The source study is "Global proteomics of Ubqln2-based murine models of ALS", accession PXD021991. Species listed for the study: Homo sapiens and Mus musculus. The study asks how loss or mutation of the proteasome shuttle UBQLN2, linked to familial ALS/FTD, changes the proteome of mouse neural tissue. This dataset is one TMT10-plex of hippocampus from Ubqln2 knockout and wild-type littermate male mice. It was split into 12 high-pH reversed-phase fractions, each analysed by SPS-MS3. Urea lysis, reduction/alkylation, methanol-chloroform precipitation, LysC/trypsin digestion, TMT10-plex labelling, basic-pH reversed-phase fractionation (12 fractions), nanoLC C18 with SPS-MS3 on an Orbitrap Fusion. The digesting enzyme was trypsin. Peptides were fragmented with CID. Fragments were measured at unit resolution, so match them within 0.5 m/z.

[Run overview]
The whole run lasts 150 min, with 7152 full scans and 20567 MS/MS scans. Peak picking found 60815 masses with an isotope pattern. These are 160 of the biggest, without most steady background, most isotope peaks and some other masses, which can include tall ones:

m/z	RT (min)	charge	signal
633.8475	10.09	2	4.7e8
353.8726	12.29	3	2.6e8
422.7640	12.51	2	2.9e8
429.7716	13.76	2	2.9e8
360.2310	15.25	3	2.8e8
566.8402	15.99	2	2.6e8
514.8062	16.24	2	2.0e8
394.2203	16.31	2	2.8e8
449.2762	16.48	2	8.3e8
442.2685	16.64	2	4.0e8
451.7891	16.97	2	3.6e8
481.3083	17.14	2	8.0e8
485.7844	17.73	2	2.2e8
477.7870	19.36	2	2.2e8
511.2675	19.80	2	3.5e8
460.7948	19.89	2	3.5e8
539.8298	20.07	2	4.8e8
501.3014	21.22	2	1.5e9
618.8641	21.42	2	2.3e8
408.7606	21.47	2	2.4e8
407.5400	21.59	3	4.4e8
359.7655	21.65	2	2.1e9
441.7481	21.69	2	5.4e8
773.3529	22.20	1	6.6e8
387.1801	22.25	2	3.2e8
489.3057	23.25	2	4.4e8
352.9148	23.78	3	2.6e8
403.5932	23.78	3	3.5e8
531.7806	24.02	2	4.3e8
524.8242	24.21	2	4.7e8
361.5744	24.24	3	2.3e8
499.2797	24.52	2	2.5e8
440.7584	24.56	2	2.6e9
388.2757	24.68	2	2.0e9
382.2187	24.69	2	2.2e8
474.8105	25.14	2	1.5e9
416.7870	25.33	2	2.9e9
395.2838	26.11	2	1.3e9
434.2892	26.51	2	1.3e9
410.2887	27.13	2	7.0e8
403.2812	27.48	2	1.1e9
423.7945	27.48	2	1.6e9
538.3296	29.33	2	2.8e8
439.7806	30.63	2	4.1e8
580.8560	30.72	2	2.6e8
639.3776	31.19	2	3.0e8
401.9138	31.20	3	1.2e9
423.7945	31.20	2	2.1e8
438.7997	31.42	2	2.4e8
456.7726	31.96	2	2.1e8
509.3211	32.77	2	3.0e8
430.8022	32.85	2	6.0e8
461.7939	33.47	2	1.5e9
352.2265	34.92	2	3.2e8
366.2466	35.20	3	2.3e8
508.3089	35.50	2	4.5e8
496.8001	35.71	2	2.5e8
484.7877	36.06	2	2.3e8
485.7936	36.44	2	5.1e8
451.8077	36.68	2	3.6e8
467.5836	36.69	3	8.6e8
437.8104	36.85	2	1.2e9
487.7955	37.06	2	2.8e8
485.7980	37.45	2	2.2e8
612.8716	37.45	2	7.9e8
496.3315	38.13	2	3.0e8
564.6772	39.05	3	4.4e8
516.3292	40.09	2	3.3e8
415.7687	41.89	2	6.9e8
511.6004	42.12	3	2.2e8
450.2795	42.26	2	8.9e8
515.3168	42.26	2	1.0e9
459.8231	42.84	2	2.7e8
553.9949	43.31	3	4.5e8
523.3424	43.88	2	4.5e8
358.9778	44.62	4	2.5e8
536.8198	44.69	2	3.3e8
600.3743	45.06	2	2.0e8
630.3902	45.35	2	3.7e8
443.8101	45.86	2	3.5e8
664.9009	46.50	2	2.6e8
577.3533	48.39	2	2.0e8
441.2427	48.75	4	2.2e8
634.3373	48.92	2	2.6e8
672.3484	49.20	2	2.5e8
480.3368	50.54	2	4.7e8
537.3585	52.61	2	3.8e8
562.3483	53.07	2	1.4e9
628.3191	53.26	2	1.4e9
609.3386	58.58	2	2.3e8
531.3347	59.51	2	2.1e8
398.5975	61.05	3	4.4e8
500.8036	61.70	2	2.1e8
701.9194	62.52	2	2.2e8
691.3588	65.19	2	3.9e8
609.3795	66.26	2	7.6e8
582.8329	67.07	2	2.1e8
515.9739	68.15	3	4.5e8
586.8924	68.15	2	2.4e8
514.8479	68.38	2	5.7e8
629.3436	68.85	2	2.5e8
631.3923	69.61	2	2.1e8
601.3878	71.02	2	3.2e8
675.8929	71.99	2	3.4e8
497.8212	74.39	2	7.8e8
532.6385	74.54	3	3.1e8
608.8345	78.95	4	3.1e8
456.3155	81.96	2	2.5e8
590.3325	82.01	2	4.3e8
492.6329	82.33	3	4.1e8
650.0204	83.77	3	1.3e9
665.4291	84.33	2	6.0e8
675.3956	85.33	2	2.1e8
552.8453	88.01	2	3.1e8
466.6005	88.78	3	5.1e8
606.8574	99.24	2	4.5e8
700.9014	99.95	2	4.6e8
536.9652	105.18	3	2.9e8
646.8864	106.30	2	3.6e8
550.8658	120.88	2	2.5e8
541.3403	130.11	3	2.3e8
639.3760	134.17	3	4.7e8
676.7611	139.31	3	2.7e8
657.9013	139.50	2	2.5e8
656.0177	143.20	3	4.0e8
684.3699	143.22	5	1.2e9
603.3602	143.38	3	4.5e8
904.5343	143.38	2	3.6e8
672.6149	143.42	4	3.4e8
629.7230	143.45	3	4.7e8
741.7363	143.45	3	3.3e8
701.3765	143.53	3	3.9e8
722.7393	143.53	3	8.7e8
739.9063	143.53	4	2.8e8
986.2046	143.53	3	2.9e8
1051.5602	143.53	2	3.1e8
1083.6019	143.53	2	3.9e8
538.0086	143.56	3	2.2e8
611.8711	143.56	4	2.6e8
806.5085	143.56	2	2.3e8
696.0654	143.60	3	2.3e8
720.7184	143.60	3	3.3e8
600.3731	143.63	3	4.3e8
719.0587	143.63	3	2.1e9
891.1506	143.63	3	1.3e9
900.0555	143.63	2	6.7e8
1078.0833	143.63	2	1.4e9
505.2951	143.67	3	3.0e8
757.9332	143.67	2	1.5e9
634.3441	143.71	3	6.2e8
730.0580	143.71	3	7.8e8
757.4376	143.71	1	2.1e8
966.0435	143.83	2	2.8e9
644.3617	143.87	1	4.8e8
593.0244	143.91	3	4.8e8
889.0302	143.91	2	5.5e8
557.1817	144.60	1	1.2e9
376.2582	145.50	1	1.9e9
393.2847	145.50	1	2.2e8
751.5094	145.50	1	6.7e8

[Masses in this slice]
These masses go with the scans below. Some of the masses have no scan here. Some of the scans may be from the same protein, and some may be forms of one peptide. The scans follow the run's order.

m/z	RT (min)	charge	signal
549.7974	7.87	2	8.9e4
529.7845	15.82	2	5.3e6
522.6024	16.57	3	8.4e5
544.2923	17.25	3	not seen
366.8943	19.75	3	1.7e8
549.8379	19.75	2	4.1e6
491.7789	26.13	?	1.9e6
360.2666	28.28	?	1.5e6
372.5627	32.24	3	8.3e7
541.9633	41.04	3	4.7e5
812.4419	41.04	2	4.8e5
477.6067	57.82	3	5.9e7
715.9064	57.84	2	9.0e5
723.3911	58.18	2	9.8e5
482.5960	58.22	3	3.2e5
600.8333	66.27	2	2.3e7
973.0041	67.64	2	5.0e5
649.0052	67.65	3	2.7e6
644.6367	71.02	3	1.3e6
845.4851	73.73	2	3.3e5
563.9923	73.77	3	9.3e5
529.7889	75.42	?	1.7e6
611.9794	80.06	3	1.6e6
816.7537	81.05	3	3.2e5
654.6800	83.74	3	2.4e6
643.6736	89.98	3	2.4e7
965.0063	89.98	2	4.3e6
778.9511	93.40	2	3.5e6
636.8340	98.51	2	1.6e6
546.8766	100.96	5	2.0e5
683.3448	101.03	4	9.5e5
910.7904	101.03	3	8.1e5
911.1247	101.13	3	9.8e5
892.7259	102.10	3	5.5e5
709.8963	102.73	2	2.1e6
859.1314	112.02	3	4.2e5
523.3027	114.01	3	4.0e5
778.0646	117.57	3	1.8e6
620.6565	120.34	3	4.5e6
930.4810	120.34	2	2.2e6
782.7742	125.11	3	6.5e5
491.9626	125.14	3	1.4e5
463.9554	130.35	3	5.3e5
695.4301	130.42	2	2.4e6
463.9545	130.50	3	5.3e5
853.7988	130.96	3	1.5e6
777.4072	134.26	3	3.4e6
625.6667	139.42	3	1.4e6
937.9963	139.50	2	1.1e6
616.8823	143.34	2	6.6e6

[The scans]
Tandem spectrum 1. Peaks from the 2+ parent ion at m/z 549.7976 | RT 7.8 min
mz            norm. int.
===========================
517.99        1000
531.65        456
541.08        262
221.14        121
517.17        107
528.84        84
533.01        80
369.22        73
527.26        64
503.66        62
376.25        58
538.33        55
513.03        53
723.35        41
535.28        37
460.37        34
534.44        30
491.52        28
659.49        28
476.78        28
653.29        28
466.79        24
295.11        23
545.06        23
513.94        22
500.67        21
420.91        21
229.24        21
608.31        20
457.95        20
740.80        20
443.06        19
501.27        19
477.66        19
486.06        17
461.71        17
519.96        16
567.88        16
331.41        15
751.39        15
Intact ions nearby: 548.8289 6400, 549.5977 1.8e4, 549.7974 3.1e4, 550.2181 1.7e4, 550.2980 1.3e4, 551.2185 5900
Putative peptide: unknown

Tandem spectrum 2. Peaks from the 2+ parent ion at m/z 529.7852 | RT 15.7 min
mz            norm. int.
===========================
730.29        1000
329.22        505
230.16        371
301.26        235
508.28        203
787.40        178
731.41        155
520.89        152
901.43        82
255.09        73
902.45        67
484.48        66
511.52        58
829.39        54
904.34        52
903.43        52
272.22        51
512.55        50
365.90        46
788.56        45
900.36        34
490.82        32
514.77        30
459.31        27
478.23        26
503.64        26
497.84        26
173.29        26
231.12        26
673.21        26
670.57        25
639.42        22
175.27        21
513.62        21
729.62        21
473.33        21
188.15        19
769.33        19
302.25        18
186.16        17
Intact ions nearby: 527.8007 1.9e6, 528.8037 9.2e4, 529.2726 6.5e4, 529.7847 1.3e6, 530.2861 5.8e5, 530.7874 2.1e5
Putative peptide: [TMT6plex]-VPC[Carbamidomethyl]SNPR
Confidence: fairly confident, 95%
Fragment ions: 175.27 = y1 | 255.09 = y2-17 | 272.22 = y2 | 301.26 = a1 | 329.22 = b1 | 365.90 = y6^2+ | 473.33 = y4 | 520.89 = precursor-18^2+ | 673.21 = b4 | 730.29 = y6 | 731.41 = y6 iso1 | 769.33 = b5-18 | 787.40 = b5 | 788.56 = b5 iso1

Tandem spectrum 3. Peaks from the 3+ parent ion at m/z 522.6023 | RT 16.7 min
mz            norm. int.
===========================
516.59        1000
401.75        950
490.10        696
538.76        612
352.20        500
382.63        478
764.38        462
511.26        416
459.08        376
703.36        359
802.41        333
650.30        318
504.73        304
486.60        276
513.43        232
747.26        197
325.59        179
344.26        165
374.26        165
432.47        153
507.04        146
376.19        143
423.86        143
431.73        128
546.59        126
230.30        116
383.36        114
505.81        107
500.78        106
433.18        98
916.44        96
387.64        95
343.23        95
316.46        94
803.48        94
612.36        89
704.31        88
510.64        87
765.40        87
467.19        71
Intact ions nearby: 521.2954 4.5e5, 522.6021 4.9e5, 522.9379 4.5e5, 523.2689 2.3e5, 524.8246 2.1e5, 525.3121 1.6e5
Putative peptide: [TMT6plex]-GC[Carbamidomethyl]QQVNC[Carbamidomethyl]NK[TMT6plex]
Confidence: confident, 99%
Fragment ions: 343.23 = b4-18^2+ | 352.20 = b4^2+ | 376.19 = y1 | 382.63 = y4^2+ | 401.75 = b5^2+ | 432.47 = y5^2+ | 459.08 = b6^2+ | 490.10 = y2 | 516.59 = precursor-18^3+ | 538.76 = b7^2+ | 650.30 = y3 | 703.36 = b4 | 704.31 = b4 iso1 | 764.38 = y4 | 765.40 = y4 iso1 | 802.41 = b5 | 803.48 = b5 iso1 | 916.44 = b6

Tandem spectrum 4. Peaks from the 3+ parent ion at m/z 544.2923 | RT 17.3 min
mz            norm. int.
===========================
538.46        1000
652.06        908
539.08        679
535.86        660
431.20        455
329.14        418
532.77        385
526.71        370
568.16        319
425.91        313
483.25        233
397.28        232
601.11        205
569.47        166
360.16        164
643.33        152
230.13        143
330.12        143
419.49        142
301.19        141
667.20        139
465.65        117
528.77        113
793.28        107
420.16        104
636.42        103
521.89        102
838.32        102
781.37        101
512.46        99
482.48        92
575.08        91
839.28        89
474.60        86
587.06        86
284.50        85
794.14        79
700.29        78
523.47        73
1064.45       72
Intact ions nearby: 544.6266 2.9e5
Putative peptide: [TMT6plex]-VPGPSNGPQHAQGR
Confidence: confident, 99%
Fragment ions: 284.50 = y5^2+ or y8^3+ | 301.19 = a1 | 329.14 = b1 | 360.16 = y3 | 397.28 = y7^2+ | 419.49 = b7^2+ | 425.91 = y8^2+ | 431.20 = y4 | 482.48 = y9^2+ | 483.25 = b3 | 523.47 = b9-18^2+ | 526.71 = y10^2+ | 532.77 = b9^2+ | 538.46 = precursor-18^3+ | 568.16 = y5 | 575.08 = y11^2+ | 601.11 = b10^2+ | 636.42 = b11^2+ | 652.06 = y13^2+ | 667.20 = b5 | 700.29 = b12^2+ | 781.37 = b6 | 793.28 = y7 | 838.32 = b7

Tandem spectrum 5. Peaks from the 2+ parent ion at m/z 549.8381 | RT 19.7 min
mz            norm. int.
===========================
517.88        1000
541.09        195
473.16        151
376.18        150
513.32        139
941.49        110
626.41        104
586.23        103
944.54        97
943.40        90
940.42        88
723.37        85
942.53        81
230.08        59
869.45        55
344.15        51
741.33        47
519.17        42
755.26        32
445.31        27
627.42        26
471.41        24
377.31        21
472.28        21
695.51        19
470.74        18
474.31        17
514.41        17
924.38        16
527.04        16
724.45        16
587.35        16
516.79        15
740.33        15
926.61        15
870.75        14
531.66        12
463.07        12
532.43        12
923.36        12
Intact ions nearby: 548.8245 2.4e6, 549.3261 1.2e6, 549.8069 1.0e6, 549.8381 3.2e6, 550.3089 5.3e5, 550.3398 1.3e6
Putative peptide: [TMT6plex]-GGQPGPK[TMT6plex]
Confidence: fairly confident, 85%
Fragment ions: 344.15 = b2 | 376.18 = y1 | 377.31 = y1 iso1 | 473.16 = y2 | 474.31 = y2 iso1 | 513.32 = y3-17 | 514.41 = y3-17 iso1 | 541.09 = precursor-18^2+ | 626.41 = b5 | 723.37 = b6 | 724.45 = b6 iso1 | 755.26 = y5

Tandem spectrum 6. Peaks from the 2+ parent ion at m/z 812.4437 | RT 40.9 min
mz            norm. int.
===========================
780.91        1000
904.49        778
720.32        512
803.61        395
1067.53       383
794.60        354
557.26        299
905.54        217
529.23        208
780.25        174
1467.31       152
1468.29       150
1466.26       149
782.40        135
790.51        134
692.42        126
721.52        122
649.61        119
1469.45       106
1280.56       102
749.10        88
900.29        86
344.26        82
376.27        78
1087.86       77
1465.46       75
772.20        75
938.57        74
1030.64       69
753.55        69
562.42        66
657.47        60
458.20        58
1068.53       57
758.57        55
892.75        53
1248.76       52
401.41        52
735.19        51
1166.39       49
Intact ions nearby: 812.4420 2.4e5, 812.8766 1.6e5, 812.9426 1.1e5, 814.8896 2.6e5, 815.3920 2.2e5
Putative peptide: [TMT6plex]-NGGVYPGTSGEK[TMT6plex]
Confidence: confident, 99%
Fragment ions: 344.26 = b1 | 376.27 = y1 | 401.41 = b2 | 458.20 = b3 | 529.23 = a4 | 557.26 = b4 | 562.42 = y3 | 649.61 = y4 | 692.42 = a5 | 720.32 = b5 | 790.51 = y6-17 | 803.61 = precursor-18^2+ | 904.49 = y7 | 905.54 = y7 iso1 | 1067.53 = y8 | 1068.53 = y8 iso1 | 1248.76 = b11 | 1280.56 = y11

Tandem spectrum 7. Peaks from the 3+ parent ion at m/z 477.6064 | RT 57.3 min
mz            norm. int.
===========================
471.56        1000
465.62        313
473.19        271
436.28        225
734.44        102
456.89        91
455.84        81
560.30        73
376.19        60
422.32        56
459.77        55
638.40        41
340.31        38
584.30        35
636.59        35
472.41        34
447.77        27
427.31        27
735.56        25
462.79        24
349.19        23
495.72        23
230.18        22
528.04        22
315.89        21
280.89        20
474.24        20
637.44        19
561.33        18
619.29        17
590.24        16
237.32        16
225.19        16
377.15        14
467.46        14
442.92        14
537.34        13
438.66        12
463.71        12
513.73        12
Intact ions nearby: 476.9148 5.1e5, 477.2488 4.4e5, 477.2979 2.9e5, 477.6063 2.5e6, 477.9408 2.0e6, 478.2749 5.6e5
Putative peptide: [TMT6plex]-EFIDHSPK[TMT6plex]
Confidence: confident, 98%
Fragment ions: 349.19 = y4^2+ | 376.19 = y1 | 377.15 = y1 iso1 | 436.28 = b5^2+ | 471.56 = precursor-18^3+ | 473.19 = y2 | 474.24 = y2 iso1 | 560.30 = y3 | 561.33 = y3 iso1 | 734.44 = b4 | 735.56 = b4 iso1

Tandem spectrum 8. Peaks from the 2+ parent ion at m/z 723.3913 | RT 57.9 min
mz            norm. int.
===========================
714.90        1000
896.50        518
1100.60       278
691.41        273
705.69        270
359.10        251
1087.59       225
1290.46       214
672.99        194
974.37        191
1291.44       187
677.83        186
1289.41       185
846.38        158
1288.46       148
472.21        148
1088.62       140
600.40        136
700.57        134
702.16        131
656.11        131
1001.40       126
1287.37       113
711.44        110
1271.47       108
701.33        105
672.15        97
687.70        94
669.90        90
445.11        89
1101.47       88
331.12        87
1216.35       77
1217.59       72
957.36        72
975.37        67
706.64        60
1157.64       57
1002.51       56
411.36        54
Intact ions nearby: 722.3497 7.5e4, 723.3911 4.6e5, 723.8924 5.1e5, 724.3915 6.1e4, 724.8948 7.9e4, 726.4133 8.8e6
Putative peptide: [TMT6plex]-EIQQC[Carbamidomethyl]LVGNR
Confidence: confident, 99%
Fragment ions: 331.12 = a1 | 359.10 = b1 | 445.11 = y4 | 472.21 = b2 | 600.40 = b3 | 711.44 = b4-17 | 846.38 = y7 | 957.36 = y8-17 | 974.37 = y8 | 975.37 = y8 iso1 | 1001.40 = b6 | 1002.51 = b6 iso1 | 1087.59 = y9 | 1088.62 = y9 iso1 | 1100.60 = b7 | 1101.47 = b7 iso1 | 1157.64 = b8 | 1271.47 = b9

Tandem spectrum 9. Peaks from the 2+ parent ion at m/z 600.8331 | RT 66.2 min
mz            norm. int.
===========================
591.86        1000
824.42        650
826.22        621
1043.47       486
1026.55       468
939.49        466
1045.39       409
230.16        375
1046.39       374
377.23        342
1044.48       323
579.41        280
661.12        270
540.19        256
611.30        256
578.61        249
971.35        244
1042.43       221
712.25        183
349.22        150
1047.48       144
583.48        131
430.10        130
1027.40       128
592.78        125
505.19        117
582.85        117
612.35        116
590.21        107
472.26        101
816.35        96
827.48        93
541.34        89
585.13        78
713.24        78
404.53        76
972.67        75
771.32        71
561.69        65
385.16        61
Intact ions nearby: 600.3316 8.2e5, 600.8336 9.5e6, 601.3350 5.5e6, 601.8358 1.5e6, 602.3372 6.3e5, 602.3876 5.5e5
Putative peptide: [TMT6plex]-FYATNLSR
Confidence: confident, 99%
Fragment ions: 349.22 = a1 | 377.23 = b1 | 472.26 = y4-17 | 540.19 = b2 | 541.34 = b2 iso1 | 590.21 = y5 | 591.86 = precursor-18^2+ | 611.30 = b3 | 612.35 = b3 iso1 | 712.25 = b4 | 713.24 = b4 iso1 | 824.42 = y7 | 939.49 = b6 | 1026.55 = b7 | 1027.40 = b7 iso1

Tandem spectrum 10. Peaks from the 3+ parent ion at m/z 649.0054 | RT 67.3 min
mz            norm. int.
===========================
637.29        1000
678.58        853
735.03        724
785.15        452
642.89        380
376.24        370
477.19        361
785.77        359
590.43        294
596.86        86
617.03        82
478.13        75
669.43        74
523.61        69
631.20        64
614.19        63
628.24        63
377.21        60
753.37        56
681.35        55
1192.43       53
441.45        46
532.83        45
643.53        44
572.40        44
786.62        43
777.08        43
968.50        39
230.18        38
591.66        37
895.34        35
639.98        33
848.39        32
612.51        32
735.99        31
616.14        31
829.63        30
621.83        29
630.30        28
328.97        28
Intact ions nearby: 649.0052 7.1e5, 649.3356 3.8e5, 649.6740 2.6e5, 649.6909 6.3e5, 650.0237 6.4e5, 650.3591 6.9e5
Putative peptide: [TMT6plex]-SM[Oxidation]PSEASEQYLTK[TMT6plex]
Confidence: confident, 99%
Fragment ions: 376.24 = y1 | 477.19 = y2 | 478.13 = y2 iso1 | 523.61 = b8-18^2+ | 532.83 = b8^2+ | 572.40 = y3-18 | 590.43 = y3 | 596.86 = b9^2+ | 630.30 = b4-18 | 642.89 = precursor-18^3+ | 678.58 = b10^2+ | 735.03 = b11^2+ | 753.37 = y4 | 785.15 = b12^2+ | 848.39 = b6 | 1192.43 = b9

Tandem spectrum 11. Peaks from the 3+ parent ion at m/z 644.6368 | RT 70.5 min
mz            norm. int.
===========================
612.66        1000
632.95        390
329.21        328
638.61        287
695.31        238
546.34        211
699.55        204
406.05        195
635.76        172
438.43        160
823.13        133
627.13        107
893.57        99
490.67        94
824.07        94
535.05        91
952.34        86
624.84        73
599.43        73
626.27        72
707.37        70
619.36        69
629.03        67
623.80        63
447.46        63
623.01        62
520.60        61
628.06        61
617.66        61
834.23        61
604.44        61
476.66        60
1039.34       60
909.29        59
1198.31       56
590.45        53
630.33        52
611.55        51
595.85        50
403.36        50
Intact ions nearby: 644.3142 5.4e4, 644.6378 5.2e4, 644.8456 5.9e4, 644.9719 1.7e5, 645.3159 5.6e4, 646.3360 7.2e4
Putative peptide: [TMT6plex]-VPPPSWSEQC[Carbamidomethyl]EC[Carbamidomethyl]AR
Confidence: confident, 99%
Fragment ions: 329.21 = b1 | 406.05 = y3 | 476.66 = y7^2+ | 490.67 = b7^2+ | 535.05 = y4 | 546.34 = b8-18^2+ | 619.36 = b9^2+ | 638.61 = precursor-18^3+ | 695.31 = y5 | 699.55 = b10^2+ | 707.37 = b5 | 823.13 = y6 | 893.57 = b6 | 952.34 = y7 | 1039.34 = y8

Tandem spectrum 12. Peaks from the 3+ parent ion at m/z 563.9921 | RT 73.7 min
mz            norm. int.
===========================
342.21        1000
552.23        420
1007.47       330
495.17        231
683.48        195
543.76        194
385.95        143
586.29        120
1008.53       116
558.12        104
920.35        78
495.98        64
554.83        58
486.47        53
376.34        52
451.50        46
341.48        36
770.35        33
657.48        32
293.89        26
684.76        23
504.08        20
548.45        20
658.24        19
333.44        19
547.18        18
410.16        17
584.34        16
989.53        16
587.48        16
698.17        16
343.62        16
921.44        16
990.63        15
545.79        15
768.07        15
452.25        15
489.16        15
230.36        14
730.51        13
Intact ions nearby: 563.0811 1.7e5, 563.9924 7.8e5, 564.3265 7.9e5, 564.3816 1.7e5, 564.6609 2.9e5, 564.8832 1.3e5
Putative peptide: [TMT6plex]-LM[Oxidation]QNSTSPPLK[TMT6plex]
Confidence: confident, 99%
Fragment ions: 293.89 = y3^2+ | 342.21 = y4^2+ | 376.34 = y1 | 385.95 = y5^2+ | 495.17 = b7-18^2+ | 543.76 = b8-18^2+ | 558.12 = precursor-18^3+ | 586.29 = y3 | 587.48 = y3 iso1 | 683.48 = y4 | 770.35 = y5 | 920.35 = b6 | 921.44 = b6 iso1 | 1007.47 = b7 | 1008.53 = b7 iso1

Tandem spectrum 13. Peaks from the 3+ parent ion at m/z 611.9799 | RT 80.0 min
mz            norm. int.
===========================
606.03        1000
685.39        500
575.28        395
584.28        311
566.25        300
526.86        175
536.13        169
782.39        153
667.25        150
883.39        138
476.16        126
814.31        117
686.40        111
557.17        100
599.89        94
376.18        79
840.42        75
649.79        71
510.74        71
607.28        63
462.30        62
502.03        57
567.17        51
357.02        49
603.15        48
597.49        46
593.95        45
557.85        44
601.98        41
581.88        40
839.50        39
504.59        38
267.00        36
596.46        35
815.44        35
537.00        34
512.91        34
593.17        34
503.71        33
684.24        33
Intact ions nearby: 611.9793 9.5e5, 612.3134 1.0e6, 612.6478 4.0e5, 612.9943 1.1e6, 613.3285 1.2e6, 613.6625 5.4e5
Putative peptide: [TMT6plex]-NLLDEHTDMC[Carbamidomethyl]K[TMT6plex]
Confidence: confident, 99%
Fragment ions: 376.18 = y1 | 476.16 = b6^2+ | 510.74 = y6^2+ | 526.86 = b7^2+ | 536.13 = y2 | 537.00 = y2 iso1 | 566.25 = y7-18^2+ | 575.28 = y7^2+ | 584.28 = b8^2+ | 606.03 = precursor-18^3+ | 649.79 = b9^2+ | 667.25 = y3 | 685.39 = b4 | 686.40 = b4 iso1 | 782.39 = y4 | 814.31 = b5 | 815.44 = b5 iso1 | 883.39 = y5

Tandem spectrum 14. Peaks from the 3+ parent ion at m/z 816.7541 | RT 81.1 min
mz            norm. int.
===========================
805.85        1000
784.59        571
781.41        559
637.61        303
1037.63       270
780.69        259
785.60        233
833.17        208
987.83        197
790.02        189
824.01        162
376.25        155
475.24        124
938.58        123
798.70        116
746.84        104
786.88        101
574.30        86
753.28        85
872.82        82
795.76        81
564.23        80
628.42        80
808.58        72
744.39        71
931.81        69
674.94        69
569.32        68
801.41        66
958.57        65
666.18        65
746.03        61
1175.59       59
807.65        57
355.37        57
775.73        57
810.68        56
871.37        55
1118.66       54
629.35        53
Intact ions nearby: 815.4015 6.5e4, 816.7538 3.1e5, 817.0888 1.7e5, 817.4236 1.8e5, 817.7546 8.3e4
Putative peptide: [TMT6plex]-AMHQSQTMEGC[Carbamidomethyl]SSPIVVK[TMT6plex]
Confidence: confident, 99%
Fragment ions: 376.25 = y1 | 475.24 = y2 | 569.32 = b3 | 574.30 = y3 | 628.42 = b9-18^2+ | 637.61 = b9^2+ | 666.18 = b10^2+ | 746.03 = b11^2+ | 780.69 = b12-18^2+ or b12-17^2+ | 784.59 = y5 | 785.60 = y5 iso1 | 824.01 = b13-18^2+ or y13-18^2+ | 833.17 = y13^2+ or b13^2+ | 871.37 = y6 | 872.82 = b14-17^2+ or b14-18^2+ | 958.57 = y7 | 987.83 = b16^2+ | 1118.66 = y8 | 1175.59 = y9

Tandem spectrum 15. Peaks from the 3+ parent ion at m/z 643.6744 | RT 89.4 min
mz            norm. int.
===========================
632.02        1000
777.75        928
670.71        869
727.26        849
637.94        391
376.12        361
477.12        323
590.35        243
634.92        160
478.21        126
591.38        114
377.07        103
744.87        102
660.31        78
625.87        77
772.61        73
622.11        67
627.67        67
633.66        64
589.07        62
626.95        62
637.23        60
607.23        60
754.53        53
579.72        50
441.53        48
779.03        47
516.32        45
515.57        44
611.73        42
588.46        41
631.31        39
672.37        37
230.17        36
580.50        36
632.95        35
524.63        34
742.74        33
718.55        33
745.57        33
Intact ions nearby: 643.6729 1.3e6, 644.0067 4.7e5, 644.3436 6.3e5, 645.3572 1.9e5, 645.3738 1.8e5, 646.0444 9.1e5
Against scan 10, the neutral mass is about 15.99 Da lighter. Shared peaks include scan 10's y1, y2 and y3. Shifted by that mass, divided by the ion's charge: that scan's b8^2+ to 524.63, b10^2+ to 670.71, b11^2+ to 727.26.
Putative peptide: [TMT6plex]-SMPSEASEQYLTK[TMT6plex]
Confidence: confident, 99%
Fragment ions: 376.12 = y1 | 377.07 = y1 iso1 | 477.12 = y2 | 478.21 = y2 iso1 | 524.63 = b8^2+ | 590.35 = y3 | 591.38 = y3 iso1 | 632.02 = b4 | 632.95 = b4 iso1 | 637.94 = precursor-18^3+ | 670.71 = b10^2+ | 727.26 = b11^2+ | 777.75 = b12^2+

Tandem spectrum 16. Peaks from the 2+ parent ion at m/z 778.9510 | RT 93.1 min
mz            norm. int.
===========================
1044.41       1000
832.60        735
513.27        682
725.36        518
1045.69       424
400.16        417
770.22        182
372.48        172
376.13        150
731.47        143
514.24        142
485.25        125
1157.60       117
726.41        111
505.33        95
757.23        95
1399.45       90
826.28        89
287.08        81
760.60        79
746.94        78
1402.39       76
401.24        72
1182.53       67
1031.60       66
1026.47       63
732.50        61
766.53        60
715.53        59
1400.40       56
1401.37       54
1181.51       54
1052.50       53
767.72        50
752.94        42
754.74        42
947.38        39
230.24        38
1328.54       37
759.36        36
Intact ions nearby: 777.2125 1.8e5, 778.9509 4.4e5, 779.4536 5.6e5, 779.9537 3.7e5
Putative peptide: [TMT6plex]-GLIPDTPEEK[TMT6plex]
Confidence: confident, 99%
Fragment ions: 287.08 = b1 | 376.13 = y1 | 400.16 = b2 | 401.24 = b2 iso1 | 485.25 = a3 | 505.33 = y2 | 513.27 = b3 | 514.24 = b3 iso1 | 725.36 = b5 | 726.41 = b5 iso1 | 731.47 = y4 | 732.50 = y4 iso1 | 826.28 = b6 | 832.60 = y5 | 947.38 = y6 | 1026.47 = y7-18 | 1044.41 = y7 | 1052.50 = b8 | 1157.60 = y8 | 1181.51 = b9

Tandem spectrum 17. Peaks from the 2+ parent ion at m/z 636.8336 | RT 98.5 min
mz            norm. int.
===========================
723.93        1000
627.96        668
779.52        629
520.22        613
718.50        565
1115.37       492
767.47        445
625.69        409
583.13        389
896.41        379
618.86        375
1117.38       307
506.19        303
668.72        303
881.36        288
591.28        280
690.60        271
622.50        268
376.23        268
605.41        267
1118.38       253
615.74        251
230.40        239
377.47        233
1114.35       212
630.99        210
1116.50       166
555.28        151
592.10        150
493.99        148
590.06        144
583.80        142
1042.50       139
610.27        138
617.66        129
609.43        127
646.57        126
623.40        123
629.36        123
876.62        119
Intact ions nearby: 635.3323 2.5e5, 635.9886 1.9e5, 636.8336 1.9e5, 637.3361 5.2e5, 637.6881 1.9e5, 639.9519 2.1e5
Putative peptide: [TMT6plex]-FEVLYC[Carbamidomethyl]GR
Confidence: confident, 98%
Fragment ions: 506.19 = b2 | 555.28 = y4 | 605.41 = b3 | 627.96 = precursor-18^2+ | 668.72 = y5 | 718.50 = b4 | 767.47 = y6 | 881.36 = b5 | 896.41 = y7

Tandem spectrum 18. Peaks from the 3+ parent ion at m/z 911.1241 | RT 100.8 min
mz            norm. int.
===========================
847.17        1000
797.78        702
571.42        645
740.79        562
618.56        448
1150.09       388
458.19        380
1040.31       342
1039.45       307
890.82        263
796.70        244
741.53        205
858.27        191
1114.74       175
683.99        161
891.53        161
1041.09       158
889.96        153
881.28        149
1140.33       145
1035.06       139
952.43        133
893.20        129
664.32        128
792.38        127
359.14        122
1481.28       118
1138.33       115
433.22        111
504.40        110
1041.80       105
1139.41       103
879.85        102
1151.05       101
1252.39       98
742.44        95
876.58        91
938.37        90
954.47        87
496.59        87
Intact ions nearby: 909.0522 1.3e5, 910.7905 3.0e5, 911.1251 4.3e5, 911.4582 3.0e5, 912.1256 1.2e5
Putative peptide: [TMT6plex]-K[TMT6plex]C[Carbamidomethyl]EDEDMILVSC[Carbamidomethyl]QC[Carbamidomethyl]AGK[TMT6plex] as its M+1 isotope
Confidence: confident, 99%
Fragment ions: 359.14 = y1-17 | 433.22 = y2 | 496.59 = b4^2+ | 504.40 = y3 | 618.56 = b6^2+ | 664.32 = y4 | 683.99 = b7^2+ | 740.79 = b8^2+ | 792.38 = y5 | 796.70 = b9^2+ or y12-18^2+ | 876.58 = b3 | 889.96 = b11^2+ | 952.43 = y6 | 1039.45 = y7 | 1138.33 = y8 | 1139.41 = y8 iso1

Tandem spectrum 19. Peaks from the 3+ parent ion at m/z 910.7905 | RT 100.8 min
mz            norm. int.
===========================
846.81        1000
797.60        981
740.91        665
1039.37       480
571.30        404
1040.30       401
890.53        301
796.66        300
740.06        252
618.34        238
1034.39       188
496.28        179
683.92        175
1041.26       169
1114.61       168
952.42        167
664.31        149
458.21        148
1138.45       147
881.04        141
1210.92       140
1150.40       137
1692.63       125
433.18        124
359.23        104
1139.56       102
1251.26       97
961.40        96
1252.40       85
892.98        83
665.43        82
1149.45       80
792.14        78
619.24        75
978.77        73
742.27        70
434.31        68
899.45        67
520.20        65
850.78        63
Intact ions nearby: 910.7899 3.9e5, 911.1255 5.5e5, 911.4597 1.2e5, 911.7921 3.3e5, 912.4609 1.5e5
Putative peptide: [TMT6plex]-K[TMT6plex]C[Carbamidomethyl]EDEDMILVSC[Carbamidomethyl]QC[Carbamidomethyl]AGK[TMT6plex]
Confidence: confident, 99%
Fragment ions: 359.23 = y1-17 | 433.18 = y2 | 496.28 = b4^2+ | 520.20 = y7^2+ | 618.34 = b6^2+ | 664.31 = y4 | 665.43 = y4 iso1 | 683.92 = b7^2+ | 740.06 = b8^2+ or y11-17^2+ | 792.14 = y5 | 796.66 = b9^2+ | 846.81 = b10^2+ | 881.04 = b11-18^2+ | 952.42 = y6 | 961.40 = b12-17^2+ or b12-18^2+ | 1034.39 = b13^2+ | 1039.37 = y7 | 1040.30 = y7 iso1 | 1138.45 = y8 | 1139.56 = y8 iso1 | 1149.45 = b15^2+

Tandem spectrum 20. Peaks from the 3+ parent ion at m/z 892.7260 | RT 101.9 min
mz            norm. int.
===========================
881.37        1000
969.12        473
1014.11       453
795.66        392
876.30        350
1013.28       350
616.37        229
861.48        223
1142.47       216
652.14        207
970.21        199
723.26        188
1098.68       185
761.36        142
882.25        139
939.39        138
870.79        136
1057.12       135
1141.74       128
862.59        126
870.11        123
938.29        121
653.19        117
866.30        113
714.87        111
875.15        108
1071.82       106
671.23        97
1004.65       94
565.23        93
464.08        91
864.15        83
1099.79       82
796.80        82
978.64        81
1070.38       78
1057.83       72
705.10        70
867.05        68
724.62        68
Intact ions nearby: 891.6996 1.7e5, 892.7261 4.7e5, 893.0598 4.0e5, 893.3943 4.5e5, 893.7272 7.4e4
Putative peptide: [TMT6plex]-MSLDNYSDTTSYMGSAASTSSDR
Confidence: fairly confident, 90%
Fragment ions: 464.08 = y4 | 565.23 = y5 | 652.14 = y6 | 705.10 = y7-18 | 723.26 = y7 | 761.36 = y15^2+ | 795.66 = b12-18^2+ | 870.11 = b13^2+ | 881.37 = y9 | 882.25 = y9 iso1 | 938.29 = y10 | 1013.28 = b17^2+

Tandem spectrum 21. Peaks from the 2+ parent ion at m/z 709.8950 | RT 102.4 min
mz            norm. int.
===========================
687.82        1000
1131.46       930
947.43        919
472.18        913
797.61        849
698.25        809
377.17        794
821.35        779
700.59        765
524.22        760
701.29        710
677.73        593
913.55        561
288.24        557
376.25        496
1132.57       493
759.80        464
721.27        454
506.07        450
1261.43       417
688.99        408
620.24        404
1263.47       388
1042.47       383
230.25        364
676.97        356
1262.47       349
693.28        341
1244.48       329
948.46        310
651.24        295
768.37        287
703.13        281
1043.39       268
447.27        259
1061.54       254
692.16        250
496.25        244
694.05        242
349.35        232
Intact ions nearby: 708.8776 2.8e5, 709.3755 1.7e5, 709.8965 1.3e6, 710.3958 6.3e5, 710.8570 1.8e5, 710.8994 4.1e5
Putative peptide: [TMT6plex]-FENTPEIAIR
Confidence: confident, 99%
Fragment ions: 288.24 = y2 | 349.35 = a1 | 377.17 = b1 | 472.18 = y4 | 506.07 = b2 | 620.24 = b3 | 698.25 = y6 | 700.59 = precursor-18^2+ | 703.13 = b4-18 | 721.27 = b4 | 913.55 = y8 | 947.43 = b6 | 948.46 = b6 iso1 | 1042.47 = y9 | 1043.39 = y9 iso1 | 1131.46 = b8 | 1132.57 = b8 iso1 | 1244.48 = b9

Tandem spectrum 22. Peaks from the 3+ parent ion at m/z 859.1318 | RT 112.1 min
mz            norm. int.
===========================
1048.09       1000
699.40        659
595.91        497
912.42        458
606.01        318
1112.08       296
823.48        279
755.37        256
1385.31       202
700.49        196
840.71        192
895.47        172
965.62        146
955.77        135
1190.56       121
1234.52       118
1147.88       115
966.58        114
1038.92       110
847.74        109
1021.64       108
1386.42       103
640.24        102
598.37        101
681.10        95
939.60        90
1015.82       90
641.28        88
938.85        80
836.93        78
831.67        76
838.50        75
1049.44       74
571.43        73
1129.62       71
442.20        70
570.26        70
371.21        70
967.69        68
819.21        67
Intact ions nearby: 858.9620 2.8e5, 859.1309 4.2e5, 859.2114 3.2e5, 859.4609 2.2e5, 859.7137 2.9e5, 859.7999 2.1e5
Putative peptide: [TMT6plex]-QTPQAPSGLM[Oxidation]EPPTPVTPVVQR
Confidence: fairly confident, 90%
Fragment ions: 442.20 = b2-17 | 595.91 = y11^2+ | 598.37 = y5 | 699.40 = y6 | 700.49 = y6 iso1 | 755.37 = b5 | 819.21 = y15^2+ | 840.71 = b14^2+ | 895.47 = y8 | 938.85 = b16^2+ | 1190.56 = y11

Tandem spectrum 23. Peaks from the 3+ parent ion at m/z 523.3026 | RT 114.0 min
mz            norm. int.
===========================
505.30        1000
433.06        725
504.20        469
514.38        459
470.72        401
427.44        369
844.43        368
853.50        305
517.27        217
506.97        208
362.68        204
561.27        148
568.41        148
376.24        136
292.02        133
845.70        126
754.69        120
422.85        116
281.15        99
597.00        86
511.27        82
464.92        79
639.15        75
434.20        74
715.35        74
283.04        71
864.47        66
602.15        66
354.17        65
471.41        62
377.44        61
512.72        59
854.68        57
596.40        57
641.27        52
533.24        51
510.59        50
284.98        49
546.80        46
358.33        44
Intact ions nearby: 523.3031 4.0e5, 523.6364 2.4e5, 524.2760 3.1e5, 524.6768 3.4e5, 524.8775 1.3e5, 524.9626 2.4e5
Putative peptide: [TMT6plex]-LC[Carbamidomethyl]VLEYQGK[TMT6plex]
Confidence: confident, 99%
Fragment ions: 281.15 = y3^2+ | 362.68 = y4^2+ | 376.24 = y1 | 422.85 = b5^2+ | 427.44 = y5^2+ | 433.06 = y2 | 434.20 = y2 iso1 | 504.20 = b6^2+ | 517.27 = precursor-18^3+ | 533.24 = y7^2+ | 561.27 = y3 | 568.41 = b7^2+ | 597.00 = b8^2+ | 602.15 = b3 | 715.35 = b4 | 844.43 = b5 | 853.50 = y5 | 854.68 = y5 iso1

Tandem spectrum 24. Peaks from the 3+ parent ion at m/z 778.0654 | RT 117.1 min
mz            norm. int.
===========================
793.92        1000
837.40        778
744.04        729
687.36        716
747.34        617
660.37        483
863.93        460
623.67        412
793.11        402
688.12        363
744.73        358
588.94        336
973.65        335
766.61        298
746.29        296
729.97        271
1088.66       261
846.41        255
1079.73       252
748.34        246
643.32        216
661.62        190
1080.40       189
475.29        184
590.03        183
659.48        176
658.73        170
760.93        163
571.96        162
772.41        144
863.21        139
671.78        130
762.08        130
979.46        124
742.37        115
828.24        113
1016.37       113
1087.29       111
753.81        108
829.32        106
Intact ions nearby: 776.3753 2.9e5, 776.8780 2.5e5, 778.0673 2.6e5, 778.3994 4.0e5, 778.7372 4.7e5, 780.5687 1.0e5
Putative peptide: [TMT6plex]-SEESMPGGGLAAGLVSANSNVR
Confidence: fairly confident, 90%
Fragment ions: 475.29 = y4 | 623.67 = b11^2+ | 643.32 = y6-17 | 658.73 = b12^2+ | 660.37 = y6 | 687.36 = b13^2+ | 744.04 = b14^2+ | 747.34 = y7 | 748.34 = y7 iso1 | 772.41 = precursor-18^3+ | 793.11 = b5 or b15^2+ | 837.40 = b16^2+ | 846.41 = y8 | 1016.37 = y10 | 1079.73 = b21^2+

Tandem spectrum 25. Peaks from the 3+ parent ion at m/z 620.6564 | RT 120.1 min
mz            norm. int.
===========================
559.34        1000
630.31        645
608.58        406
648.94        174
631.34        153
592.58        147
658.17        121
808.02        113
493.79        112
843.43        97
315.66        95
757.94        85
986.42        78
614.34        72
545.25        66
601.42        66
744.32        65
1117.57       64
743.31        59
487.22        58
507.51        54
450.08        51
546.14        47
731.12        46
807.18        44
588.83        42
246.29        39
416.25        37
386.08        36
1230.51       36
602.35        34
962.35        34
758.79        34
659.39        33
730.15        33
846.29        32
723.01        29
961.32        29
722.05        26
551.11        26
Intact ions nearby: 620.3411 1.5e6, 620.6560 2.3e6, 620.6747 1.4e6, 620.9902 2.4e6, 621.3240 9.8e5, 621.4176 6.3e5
Putative peptide: [TMT6plex]-GVTPDSAEMLPPNFR
Confidence: fairly confident, 90%
Fragment ions: 315.66 = y5^2+ | 386.08 = b2 | 487.22 = b3 | 493.79 = b8^2+ | 559.34 = b9^2+ | 630.31 = y5 | 631.34 = y5 iso1 | 743.31 = y6 | 843.43 = b14^2+ | 986.42 = b8 | 1117.57 = b9 | 1230.51 = b10

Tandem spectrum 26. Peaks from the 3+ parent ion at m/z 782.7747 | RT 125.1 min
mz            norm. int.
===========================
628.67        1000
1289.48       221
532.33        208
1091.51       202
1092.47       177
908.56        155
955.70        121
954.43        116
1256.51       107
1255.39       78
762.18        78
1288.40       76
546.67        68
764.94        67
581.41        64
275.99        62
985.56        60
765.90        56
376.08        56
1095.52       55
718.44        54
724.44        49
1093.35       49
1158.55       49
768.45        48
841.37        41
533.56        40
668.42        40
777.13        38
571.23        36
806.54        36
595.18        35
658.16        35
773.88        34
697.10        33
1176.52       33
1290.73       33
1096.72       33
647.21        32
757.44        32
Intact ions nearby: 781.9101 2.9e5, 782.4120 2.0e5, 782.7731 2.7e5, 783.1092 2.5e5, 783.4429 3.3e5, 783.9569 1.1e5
Putative peptide: [TMT6plex]-GELTPNLHPPETIADGVK[TMT6plex]
Confidence: fairly confident, 90%
Fragment ions: 376.08 = y1 | 532.33 = y3 | 628.67 = y10^2+ | 647.21 = y4 | 697.10 = y11^2+ | 718.44 = y5 | 841.37 = b6 | 954.43 = b7 | 1091.51 = b8 | 1092.47 = b8 iso1 | 1158.55 = y9

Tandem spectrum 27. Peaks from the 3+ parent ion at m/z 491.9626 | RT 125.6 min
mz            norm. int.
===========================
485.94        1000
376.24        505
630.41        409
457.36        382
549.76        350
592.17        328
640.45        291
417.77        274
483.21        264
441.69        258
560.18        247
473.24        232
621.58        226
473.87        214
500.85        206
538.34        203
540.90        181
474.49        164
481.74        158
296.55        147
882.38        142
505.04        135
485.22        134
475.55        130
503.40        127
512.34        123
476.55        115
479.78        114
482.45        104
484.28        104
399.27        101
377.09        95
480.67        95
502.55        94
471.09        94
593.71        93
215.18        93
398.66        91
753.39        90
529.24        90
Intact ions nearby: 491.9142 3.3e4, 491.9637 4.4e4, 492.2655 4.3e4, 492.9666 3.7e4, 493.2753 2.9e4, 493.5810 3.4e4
Putative peptide: TLAILQIESEK[TMT6plex]
Confidence: confident, 99%
Fragment ions: 215.18 = b2 | 296.55 = y3^2+ | 376.24 = y1 | 399.27 = b4 | 417.77 = y5^2+ | 441.69 = b8^2+ | 481.74 = y6^2+ | 485.22 = b9^2+ | 485.94 = precursor-18^3+ | 505.04 = y2 | 512.34 = b5 | 538.34 = y7^2+ | 540.90 = b10-18^2+ | 549.76 = b10^2+ | 592.17 = y3 | 630.41 = y9^2+ | 640.45 = b6 | 753.39 = b7 | 882.38 = b8

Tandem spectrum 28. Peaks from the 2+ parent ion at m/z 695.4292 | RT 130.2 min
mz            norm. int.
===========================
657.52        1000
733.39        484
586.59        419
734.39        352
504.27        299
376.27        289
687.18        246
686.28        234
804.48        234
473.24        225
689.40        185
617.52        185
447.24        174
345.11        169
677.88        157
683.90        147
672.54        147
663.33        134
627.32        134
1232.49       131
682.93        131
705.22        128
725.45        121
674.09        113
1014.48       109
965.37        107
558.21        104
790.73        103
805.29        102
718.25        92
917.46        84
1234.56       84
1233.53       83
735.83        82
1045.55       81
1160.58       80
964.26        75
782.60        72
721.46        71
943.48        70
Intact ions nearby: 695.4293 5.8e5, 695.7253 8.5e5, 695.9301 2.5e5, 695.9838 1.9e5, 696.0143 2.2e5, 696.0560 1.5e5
Putative peptide: [TMT6plex]-DQLFPLAK[TMT6plex]
Confidence: confident, 99%
Fragment ions: 345.11 = b1 | 376.27 = y1 | 447.24 = y2 | 473.24 = b2 | 558.21 = a3 | 586.59 = b3 | 657.52 = y4 | 686.28 = precursor-18^2+ | 733.39 = b4 | 804.48 = y5 | 805.29 = y5 iso1 | 917.46 = y6 | 943.48 = b6 | 1014.48 = b7 | 1045.55 = y7

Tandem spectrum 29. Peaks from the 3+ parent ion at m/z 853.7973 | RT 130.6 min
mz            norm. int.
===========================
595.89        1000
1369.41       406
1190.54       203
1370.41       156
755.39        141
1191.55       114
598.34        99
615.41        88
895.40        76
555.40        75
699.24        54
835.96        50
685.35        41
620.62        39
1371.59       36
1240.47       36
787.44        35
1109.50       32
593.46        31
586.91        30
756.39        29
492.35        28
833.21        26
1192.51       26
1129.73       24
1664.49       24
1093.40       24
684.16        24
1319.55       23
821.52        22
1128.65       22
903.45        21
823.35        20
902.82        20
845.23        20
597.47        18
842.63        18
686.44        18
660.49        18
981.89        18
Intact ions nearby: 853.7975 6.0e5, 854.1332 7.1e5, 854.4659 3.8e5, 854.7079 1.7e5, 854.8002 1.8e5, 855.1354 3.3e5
Against scan 22, the neutral mass is about 16.00 Da lighter. The peaks in common include scan 22's b5, y5, y6, y8, y11 and y11^2+.
Putative peptide: [TMT6plex]-QTPQAPSGLMEPPTPVTPVVQR
Confidence: fairly confident, 90%
Fragment ions: 586.91 = y11-18^2+ | 595.89 = y11^2+ | 598.34 = y5 | 684.16 = b4 | 685.35 = b11^2+ | 699.24 = y6 | 755.39 = b5 | 756.39 = b5 iso1 | 895.40 = y8 | 1093.40 = y10 | 1109.50 = b9 | 1190.54 = y11 | 1191.55 = y11 iso1 | 1240.47 = b10 | 1319.55 = y12 | 1369.41 = b11 | 1370.41 = b11 iso1

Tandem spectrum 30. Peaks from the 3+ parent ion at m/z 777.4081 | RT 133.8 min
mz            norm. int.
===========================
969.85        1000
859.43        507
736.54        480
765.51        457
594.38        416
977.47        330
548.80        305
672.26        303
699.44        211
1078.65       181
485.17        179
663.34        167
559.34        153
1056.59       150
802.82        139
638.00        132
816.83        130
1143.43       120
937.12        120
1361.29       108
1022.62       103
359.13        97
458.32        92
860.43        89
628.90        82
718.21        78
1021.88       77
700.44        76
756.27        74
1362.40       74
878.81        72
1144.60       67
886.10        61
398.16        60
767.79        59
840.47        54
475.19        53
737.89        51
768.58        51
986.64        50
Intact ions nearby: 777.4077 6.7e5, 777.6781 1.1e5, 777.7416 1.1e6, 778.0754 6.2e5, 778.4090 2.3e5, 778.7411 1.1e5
Putative peptide: [TMT6plex]-QEVIC[Carbamidomethyl]PC[Carbamidomethyl]ASSPEALTVAIR
Confidence: confident, 99%
Fragment ions: 359.13 = y3 | 458.32 = y4 | 485.17 = y9^2+ | 559.34 = y5 | 594.38 = b8^2+ | 628.90 = b9-18^2+ | 638.00 = b9^2+ | 672.26 = y6 | 699.44 = b4 | 700.44 = b4 iso1 | 736.54 = y14^2+ | 816.83 = y15^2+ | 859.43 = b5 | 860.43 = b5 iso1 | 937.12 = b15^2+ | 977.47 = b16-18^2+ | 986.64 = b16^2+ | 1021.88 = b17^2+ | 1056.59 = y10 | 1078.65 = b18^2+ | 1143.43 = y11 | 1144.60 = y11 iso1

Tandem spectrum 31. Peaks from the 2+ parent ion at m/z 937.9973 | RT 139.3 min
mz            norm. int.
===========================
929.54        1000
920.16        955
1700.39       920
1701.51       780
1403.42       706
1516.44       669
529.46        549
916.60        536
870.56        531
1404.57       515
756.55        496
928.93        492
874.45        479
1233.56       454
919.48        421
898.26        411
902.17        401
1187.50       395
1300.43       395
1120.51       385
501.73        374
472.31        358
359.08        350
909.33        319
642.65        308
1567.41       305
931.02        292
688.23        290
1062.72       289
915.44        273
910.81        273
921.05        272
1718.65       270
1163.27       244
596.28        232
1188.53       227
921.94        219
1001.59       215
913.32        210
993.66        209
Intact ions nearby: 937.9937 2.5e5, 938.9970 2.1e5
Putative peptide: [TMT6plex]-ELGINNMGELVSVDR
Confidence: confident, 99%
Fragment ions: 359.08 = b1 | 472.31 = b2 | 529.46 = b3 | 688.23 = y6 | 756.55 = b5 | 870.56 = b6 | 874.45 = y8 | 928.93 = precursor-18^2+ | 1001.59 = b7 | 1187.50 = b9 | 1188.53 = b9 iso1 | 1233.56 = y11 | 1300.43 = b10 | 1403.42 = y13 | 1404.57 = y13 iso1 | 1516.44 = y14

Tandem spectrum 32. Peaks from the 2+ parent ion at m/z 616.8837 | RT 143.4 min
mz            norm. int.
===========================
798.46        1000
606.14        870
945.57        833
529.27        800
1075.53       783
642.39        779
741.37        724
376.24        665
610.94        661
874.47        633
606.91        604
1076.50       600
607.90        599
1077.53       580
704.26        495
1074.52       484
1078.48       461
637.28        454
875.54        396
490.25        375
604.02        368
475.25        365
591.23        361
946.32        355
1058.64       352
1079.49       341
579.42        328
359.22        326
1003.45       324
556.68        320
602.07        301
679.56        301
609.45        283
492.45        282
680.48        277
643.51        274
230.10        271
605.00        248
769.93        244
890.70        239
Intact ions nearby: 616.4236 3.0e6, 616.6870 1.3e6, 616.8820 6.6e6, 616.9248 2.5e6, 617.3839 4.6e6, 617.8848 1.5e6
Putative peptide: [TMT6plex]-EGLIVGFIR
Confidence: confident, 99%
Fragment ions: 359.22 = b1 | 492.45 = y4 | 529.27 = b3 | 591.23 = y5 | 642.39 = b4 | 643.51 = b4 iso1 | 704.26 = y6 | 741.37 = b5 | 798.46 = b6 | 874.47 = y8 | 875.54 = y8 iso1 | 945.57 = b7 | 1058.64 = b8

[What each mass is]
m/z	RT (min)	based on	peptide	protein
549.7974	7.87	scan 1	unlabelled	-
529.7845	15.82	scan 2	[TMT6plex]-VPC[Carbamidomethyl]SNPR	Pik3ca
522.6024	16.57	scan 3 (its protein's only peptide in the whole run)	[TMT6plex]-GC[Carbamidomethyl]QQVNC[Carbamidomethyl]NK[TMT6plex]	Zc3hav1 (rests on one peptide)
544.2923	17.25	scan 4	[TMT6plex]-VPGPSNGPQHAQGR	Nos1
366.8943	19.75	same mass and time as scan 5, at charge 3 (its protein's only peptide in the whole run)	[TMT6plex]-GGQPGPK[TMT6plex]	RP1L1 (rests on one peptide)
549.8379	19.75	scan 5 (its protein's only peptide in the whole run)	[TMT6plex]-GGQPGPK[TMT6plex]	RP1L1 (rests on one peptide)
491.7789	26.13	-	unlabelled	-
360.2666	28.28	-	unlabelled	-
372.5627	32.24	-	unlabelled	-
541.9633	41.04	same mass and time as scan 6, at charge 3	[TMT6plex]-NGGVYPGTSGEK[TMT6plex]	Kcnq2 (or a close relative)
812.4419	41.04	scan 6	[TMT6plex]-NGGVYPGTSGEK[TMT6plex]	Kcnq2 (or a close relative)
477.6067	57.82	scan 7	[TMT6plex]-EFIDHSPK[TMT6plex]	Ndufb5
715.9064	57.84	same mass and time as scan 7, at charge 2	[TMT6plex]-EFIDHSPK[TMT6plex]	Ndufb5
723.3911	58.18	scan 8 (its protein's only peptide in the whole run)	[TMT6plex]-EIQQC[Carbamidomethyl]LVGNR	Snx25 (rests on one peptide)
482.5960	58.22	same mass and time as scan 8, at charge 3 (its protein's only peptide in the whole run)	[TMT6plex]-EIQQC[Carbamidomethyl]LVGNR	Snx25 (rests on one peptide)
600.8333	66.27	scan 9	[TMT6plex]-FYATNLSR	Kcnq2 (or a close relative)
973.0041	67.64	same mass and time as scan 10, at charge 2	[TMT6plex]-SM[Oxidation]PSEASEQYLTK[TMT6plex]	Nrcam
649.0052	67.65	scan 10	[TMT6plex]-SM[Oxidation]PSEASEQYLTK[TMT6plex]	Nrcam
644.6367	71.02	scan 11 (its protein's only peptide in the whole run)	[TMT6plex]-VPPPSWSEQC[Carbamidomethyl]EC[Carbamidomethyl]AR	Dlg3 (rests on one peptide)
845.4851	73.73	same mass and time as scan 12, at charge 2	[TMT6plex]-LM[Oxidation]QNSTSPPLK[TMT6plex]	Atp8a1
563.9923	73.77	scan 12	[TMT6plex]-LM[Oxidation]QNSTSPPLK[TMT6plex]	Atp8a1
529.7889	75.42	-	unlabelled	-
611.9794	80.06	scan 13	[TMT6plex]-NLLDEHTDMC[Carbamidomethyl]K[TMT6plex]	Ralgapa1
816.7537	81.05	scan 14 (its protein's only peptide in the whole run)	[TMT6plex]-AMHQSQTMEGC[Carbamidomethyl]SSPIVVK[TMT6plex]	Celf2 (rests on one peptide)
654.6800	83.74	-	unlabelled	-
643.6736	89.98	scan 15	[TMT6plex]-SMPSEASEQYLTK[TMT6plex]	Nrcam
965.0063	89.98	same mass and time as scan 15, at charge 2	[TMT6plex]-SMPSEASEQYLTK[TMT6plex]	Nrcam
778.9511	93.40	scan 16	[TMT6plex]-GLIPDTPEEK[TMT6plex]	Srr
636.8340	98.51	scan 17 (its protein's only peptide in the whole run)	[TMT6plex]-FEVLYC[Carbamidomethyl]GR	Tbc1d4 (rests on one peptide)
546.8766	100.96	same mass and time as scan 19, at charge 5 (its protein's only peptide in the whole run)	[TMT6plex]-K[TMT6plex]C[Carbamidomethyl]EDEDMILVSC[Carbamidomethyl]QC[Carbamidomethyl]AGK[TMT6plex]	Nrip3 (rests on one peptide)
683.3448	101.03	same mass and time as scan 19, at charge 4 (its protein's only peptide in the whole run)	[TMT6plex]-K[TMT6plex]C[Carbamidomethyl]EDEDMILVSC[Carbamidomethyl]QC[Carbamidomethyl]AGK[TMT6plex]	Nrip3 (rests on one peptide)
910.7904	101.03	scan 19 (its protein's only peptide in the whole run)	[TMT6plex]-K[TMT6plex]C[Carbamidomethyl]EDEDMILVSC[Carbamidomethyl]QC[Carbamidomethyl]AGK[TMT6plex]	Nrip3 (rests on one peptide)
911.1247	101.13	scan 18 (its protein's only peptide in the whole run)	[TMT6plex]-K[TMT6plex]C[Carbamidomethyl]EDEDMILVSC[Carbamidomethyl]QC[Carbamidomethyl]AGK[TMT6plex] as its M+1 isotope	Nrip3 (rests on one peptide)
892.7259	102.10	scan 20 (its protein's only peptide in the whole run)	[TMT6plex]-MSLDNYSDTTSYMGSAASTSSDR	Smcr8 (rests on one peptide)
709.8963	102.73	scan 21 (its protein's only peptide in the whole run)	[TMT6plex]-FENTPEIAIR	Plxnd1 (rests on one peptide)
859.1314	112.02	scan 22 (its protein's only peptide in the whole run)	[TMT6plex]-QTPQAPSGLM[Oxidation]EPPTPVTPVVQR	Syn3 (rests on one peptide)
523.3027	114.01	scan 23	[TMT6plex]-LC[Carbamidomethyl]VLEYQGK[TMT6plex]	Pik3ca
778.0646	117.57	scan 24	[TMT6plex]-SEESMPGGGLAAGLVSANSNVR	Ralgapa1
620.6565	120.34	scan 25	[TMT6plex]-GVTPDSAEMLPPNFR	Ppfia3
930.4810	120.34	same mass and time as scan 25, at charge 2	[TMT6plex]-GVTPDSAEMLPPNFR	Ppfia3
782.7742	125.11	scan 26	[TMT6plex]-GELTPNLHPPETIADGVK[TMT6plex]	Srr
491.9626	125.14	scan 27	TLAILQIESEK[TMT6plex]	Ndufb5
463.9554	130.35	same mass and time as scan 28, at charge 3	[TMT6plex]-DQLFPLAK[TMT6plex]	Nos1
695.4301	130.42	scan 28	[TMT6plex]-DQLFPLAK[TMT6plex]	Nos1
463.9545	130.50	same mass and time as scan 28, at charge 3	[TMT6plex]-DQLFPLAK[TMT6plex]	Nos1
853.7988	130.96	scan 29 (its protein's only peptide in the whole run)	[TMT6plex]-QTPQAPSGLMEPPTPVTPVVQR	Syn3 (rests on one peptide)
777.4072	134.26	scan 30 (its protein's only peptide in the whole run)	[TMT6plex]-QEVIC[Carbamidomethyl]PC[Carbamidomethyl]ASSPEALTVAIR	DIP2C (rests on one peptide)
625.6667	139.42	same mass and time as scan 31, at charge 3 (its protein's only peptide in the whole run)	[TMT6plex]-ELGINNMGELVSVDR	Lrrn1 (rests on one peptide)
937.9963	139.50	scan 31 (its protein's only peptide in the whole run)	[TMT6plex]-ELGINNMGELVSVDR	Lrrn1 (rests on one peptide)
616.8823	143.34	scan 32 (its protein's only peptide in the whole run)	[TMT6plex]-EGLIVGFIR	Vps51 (rests on one peptide)

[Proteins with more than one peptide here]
- Scans 2 and 23: 2 peptides of Phosphatidylinositol 4,5-bisphosphate 3-kinase catalytic subunit alpha isoform (Pik3ca, P42337). These scans cover residues 241-249 and 376-382 of its 1068 residues.
- Scans 4 and 28: 2 peptides of Nitric oxide synthase 1 (Nos1, Q9Z0J4). These scans cover residues 152-165 and 352-359 of its 1429 residues.
- Scans 6 and 9: 2 peptides of Isoform 12 of Potassium voltage-gated channel subfamily KQT member 2 (Kcnq2, Q9Z351-12). These scans cover residues 7-18 and 346-353 of its 870 residues. Each could also come from a close relative.
- Scans 7 and 27: 2 peptides of NADH dehydrogenase [ubiquinone] 1 beta subcomplex subunit 5, mitochondrial (Ndufb5, Q9CQH3). These scans cover residues 136-146 and 177-184 of its 189 residues.
- Scans 13 and 24: 2 peptides of Ral GTPase-activating protein subunit alpha-1 (Ralgapa1, Q6GYP7). These scans cover residues 548-558 and 1574-1595 of its 2035 residues.
- Scans 16 and 26: 2 peptides of Serine racemase (Srr, Q9QZX7). These scans cover residues 66-75 and 224-241 of its 339 residues.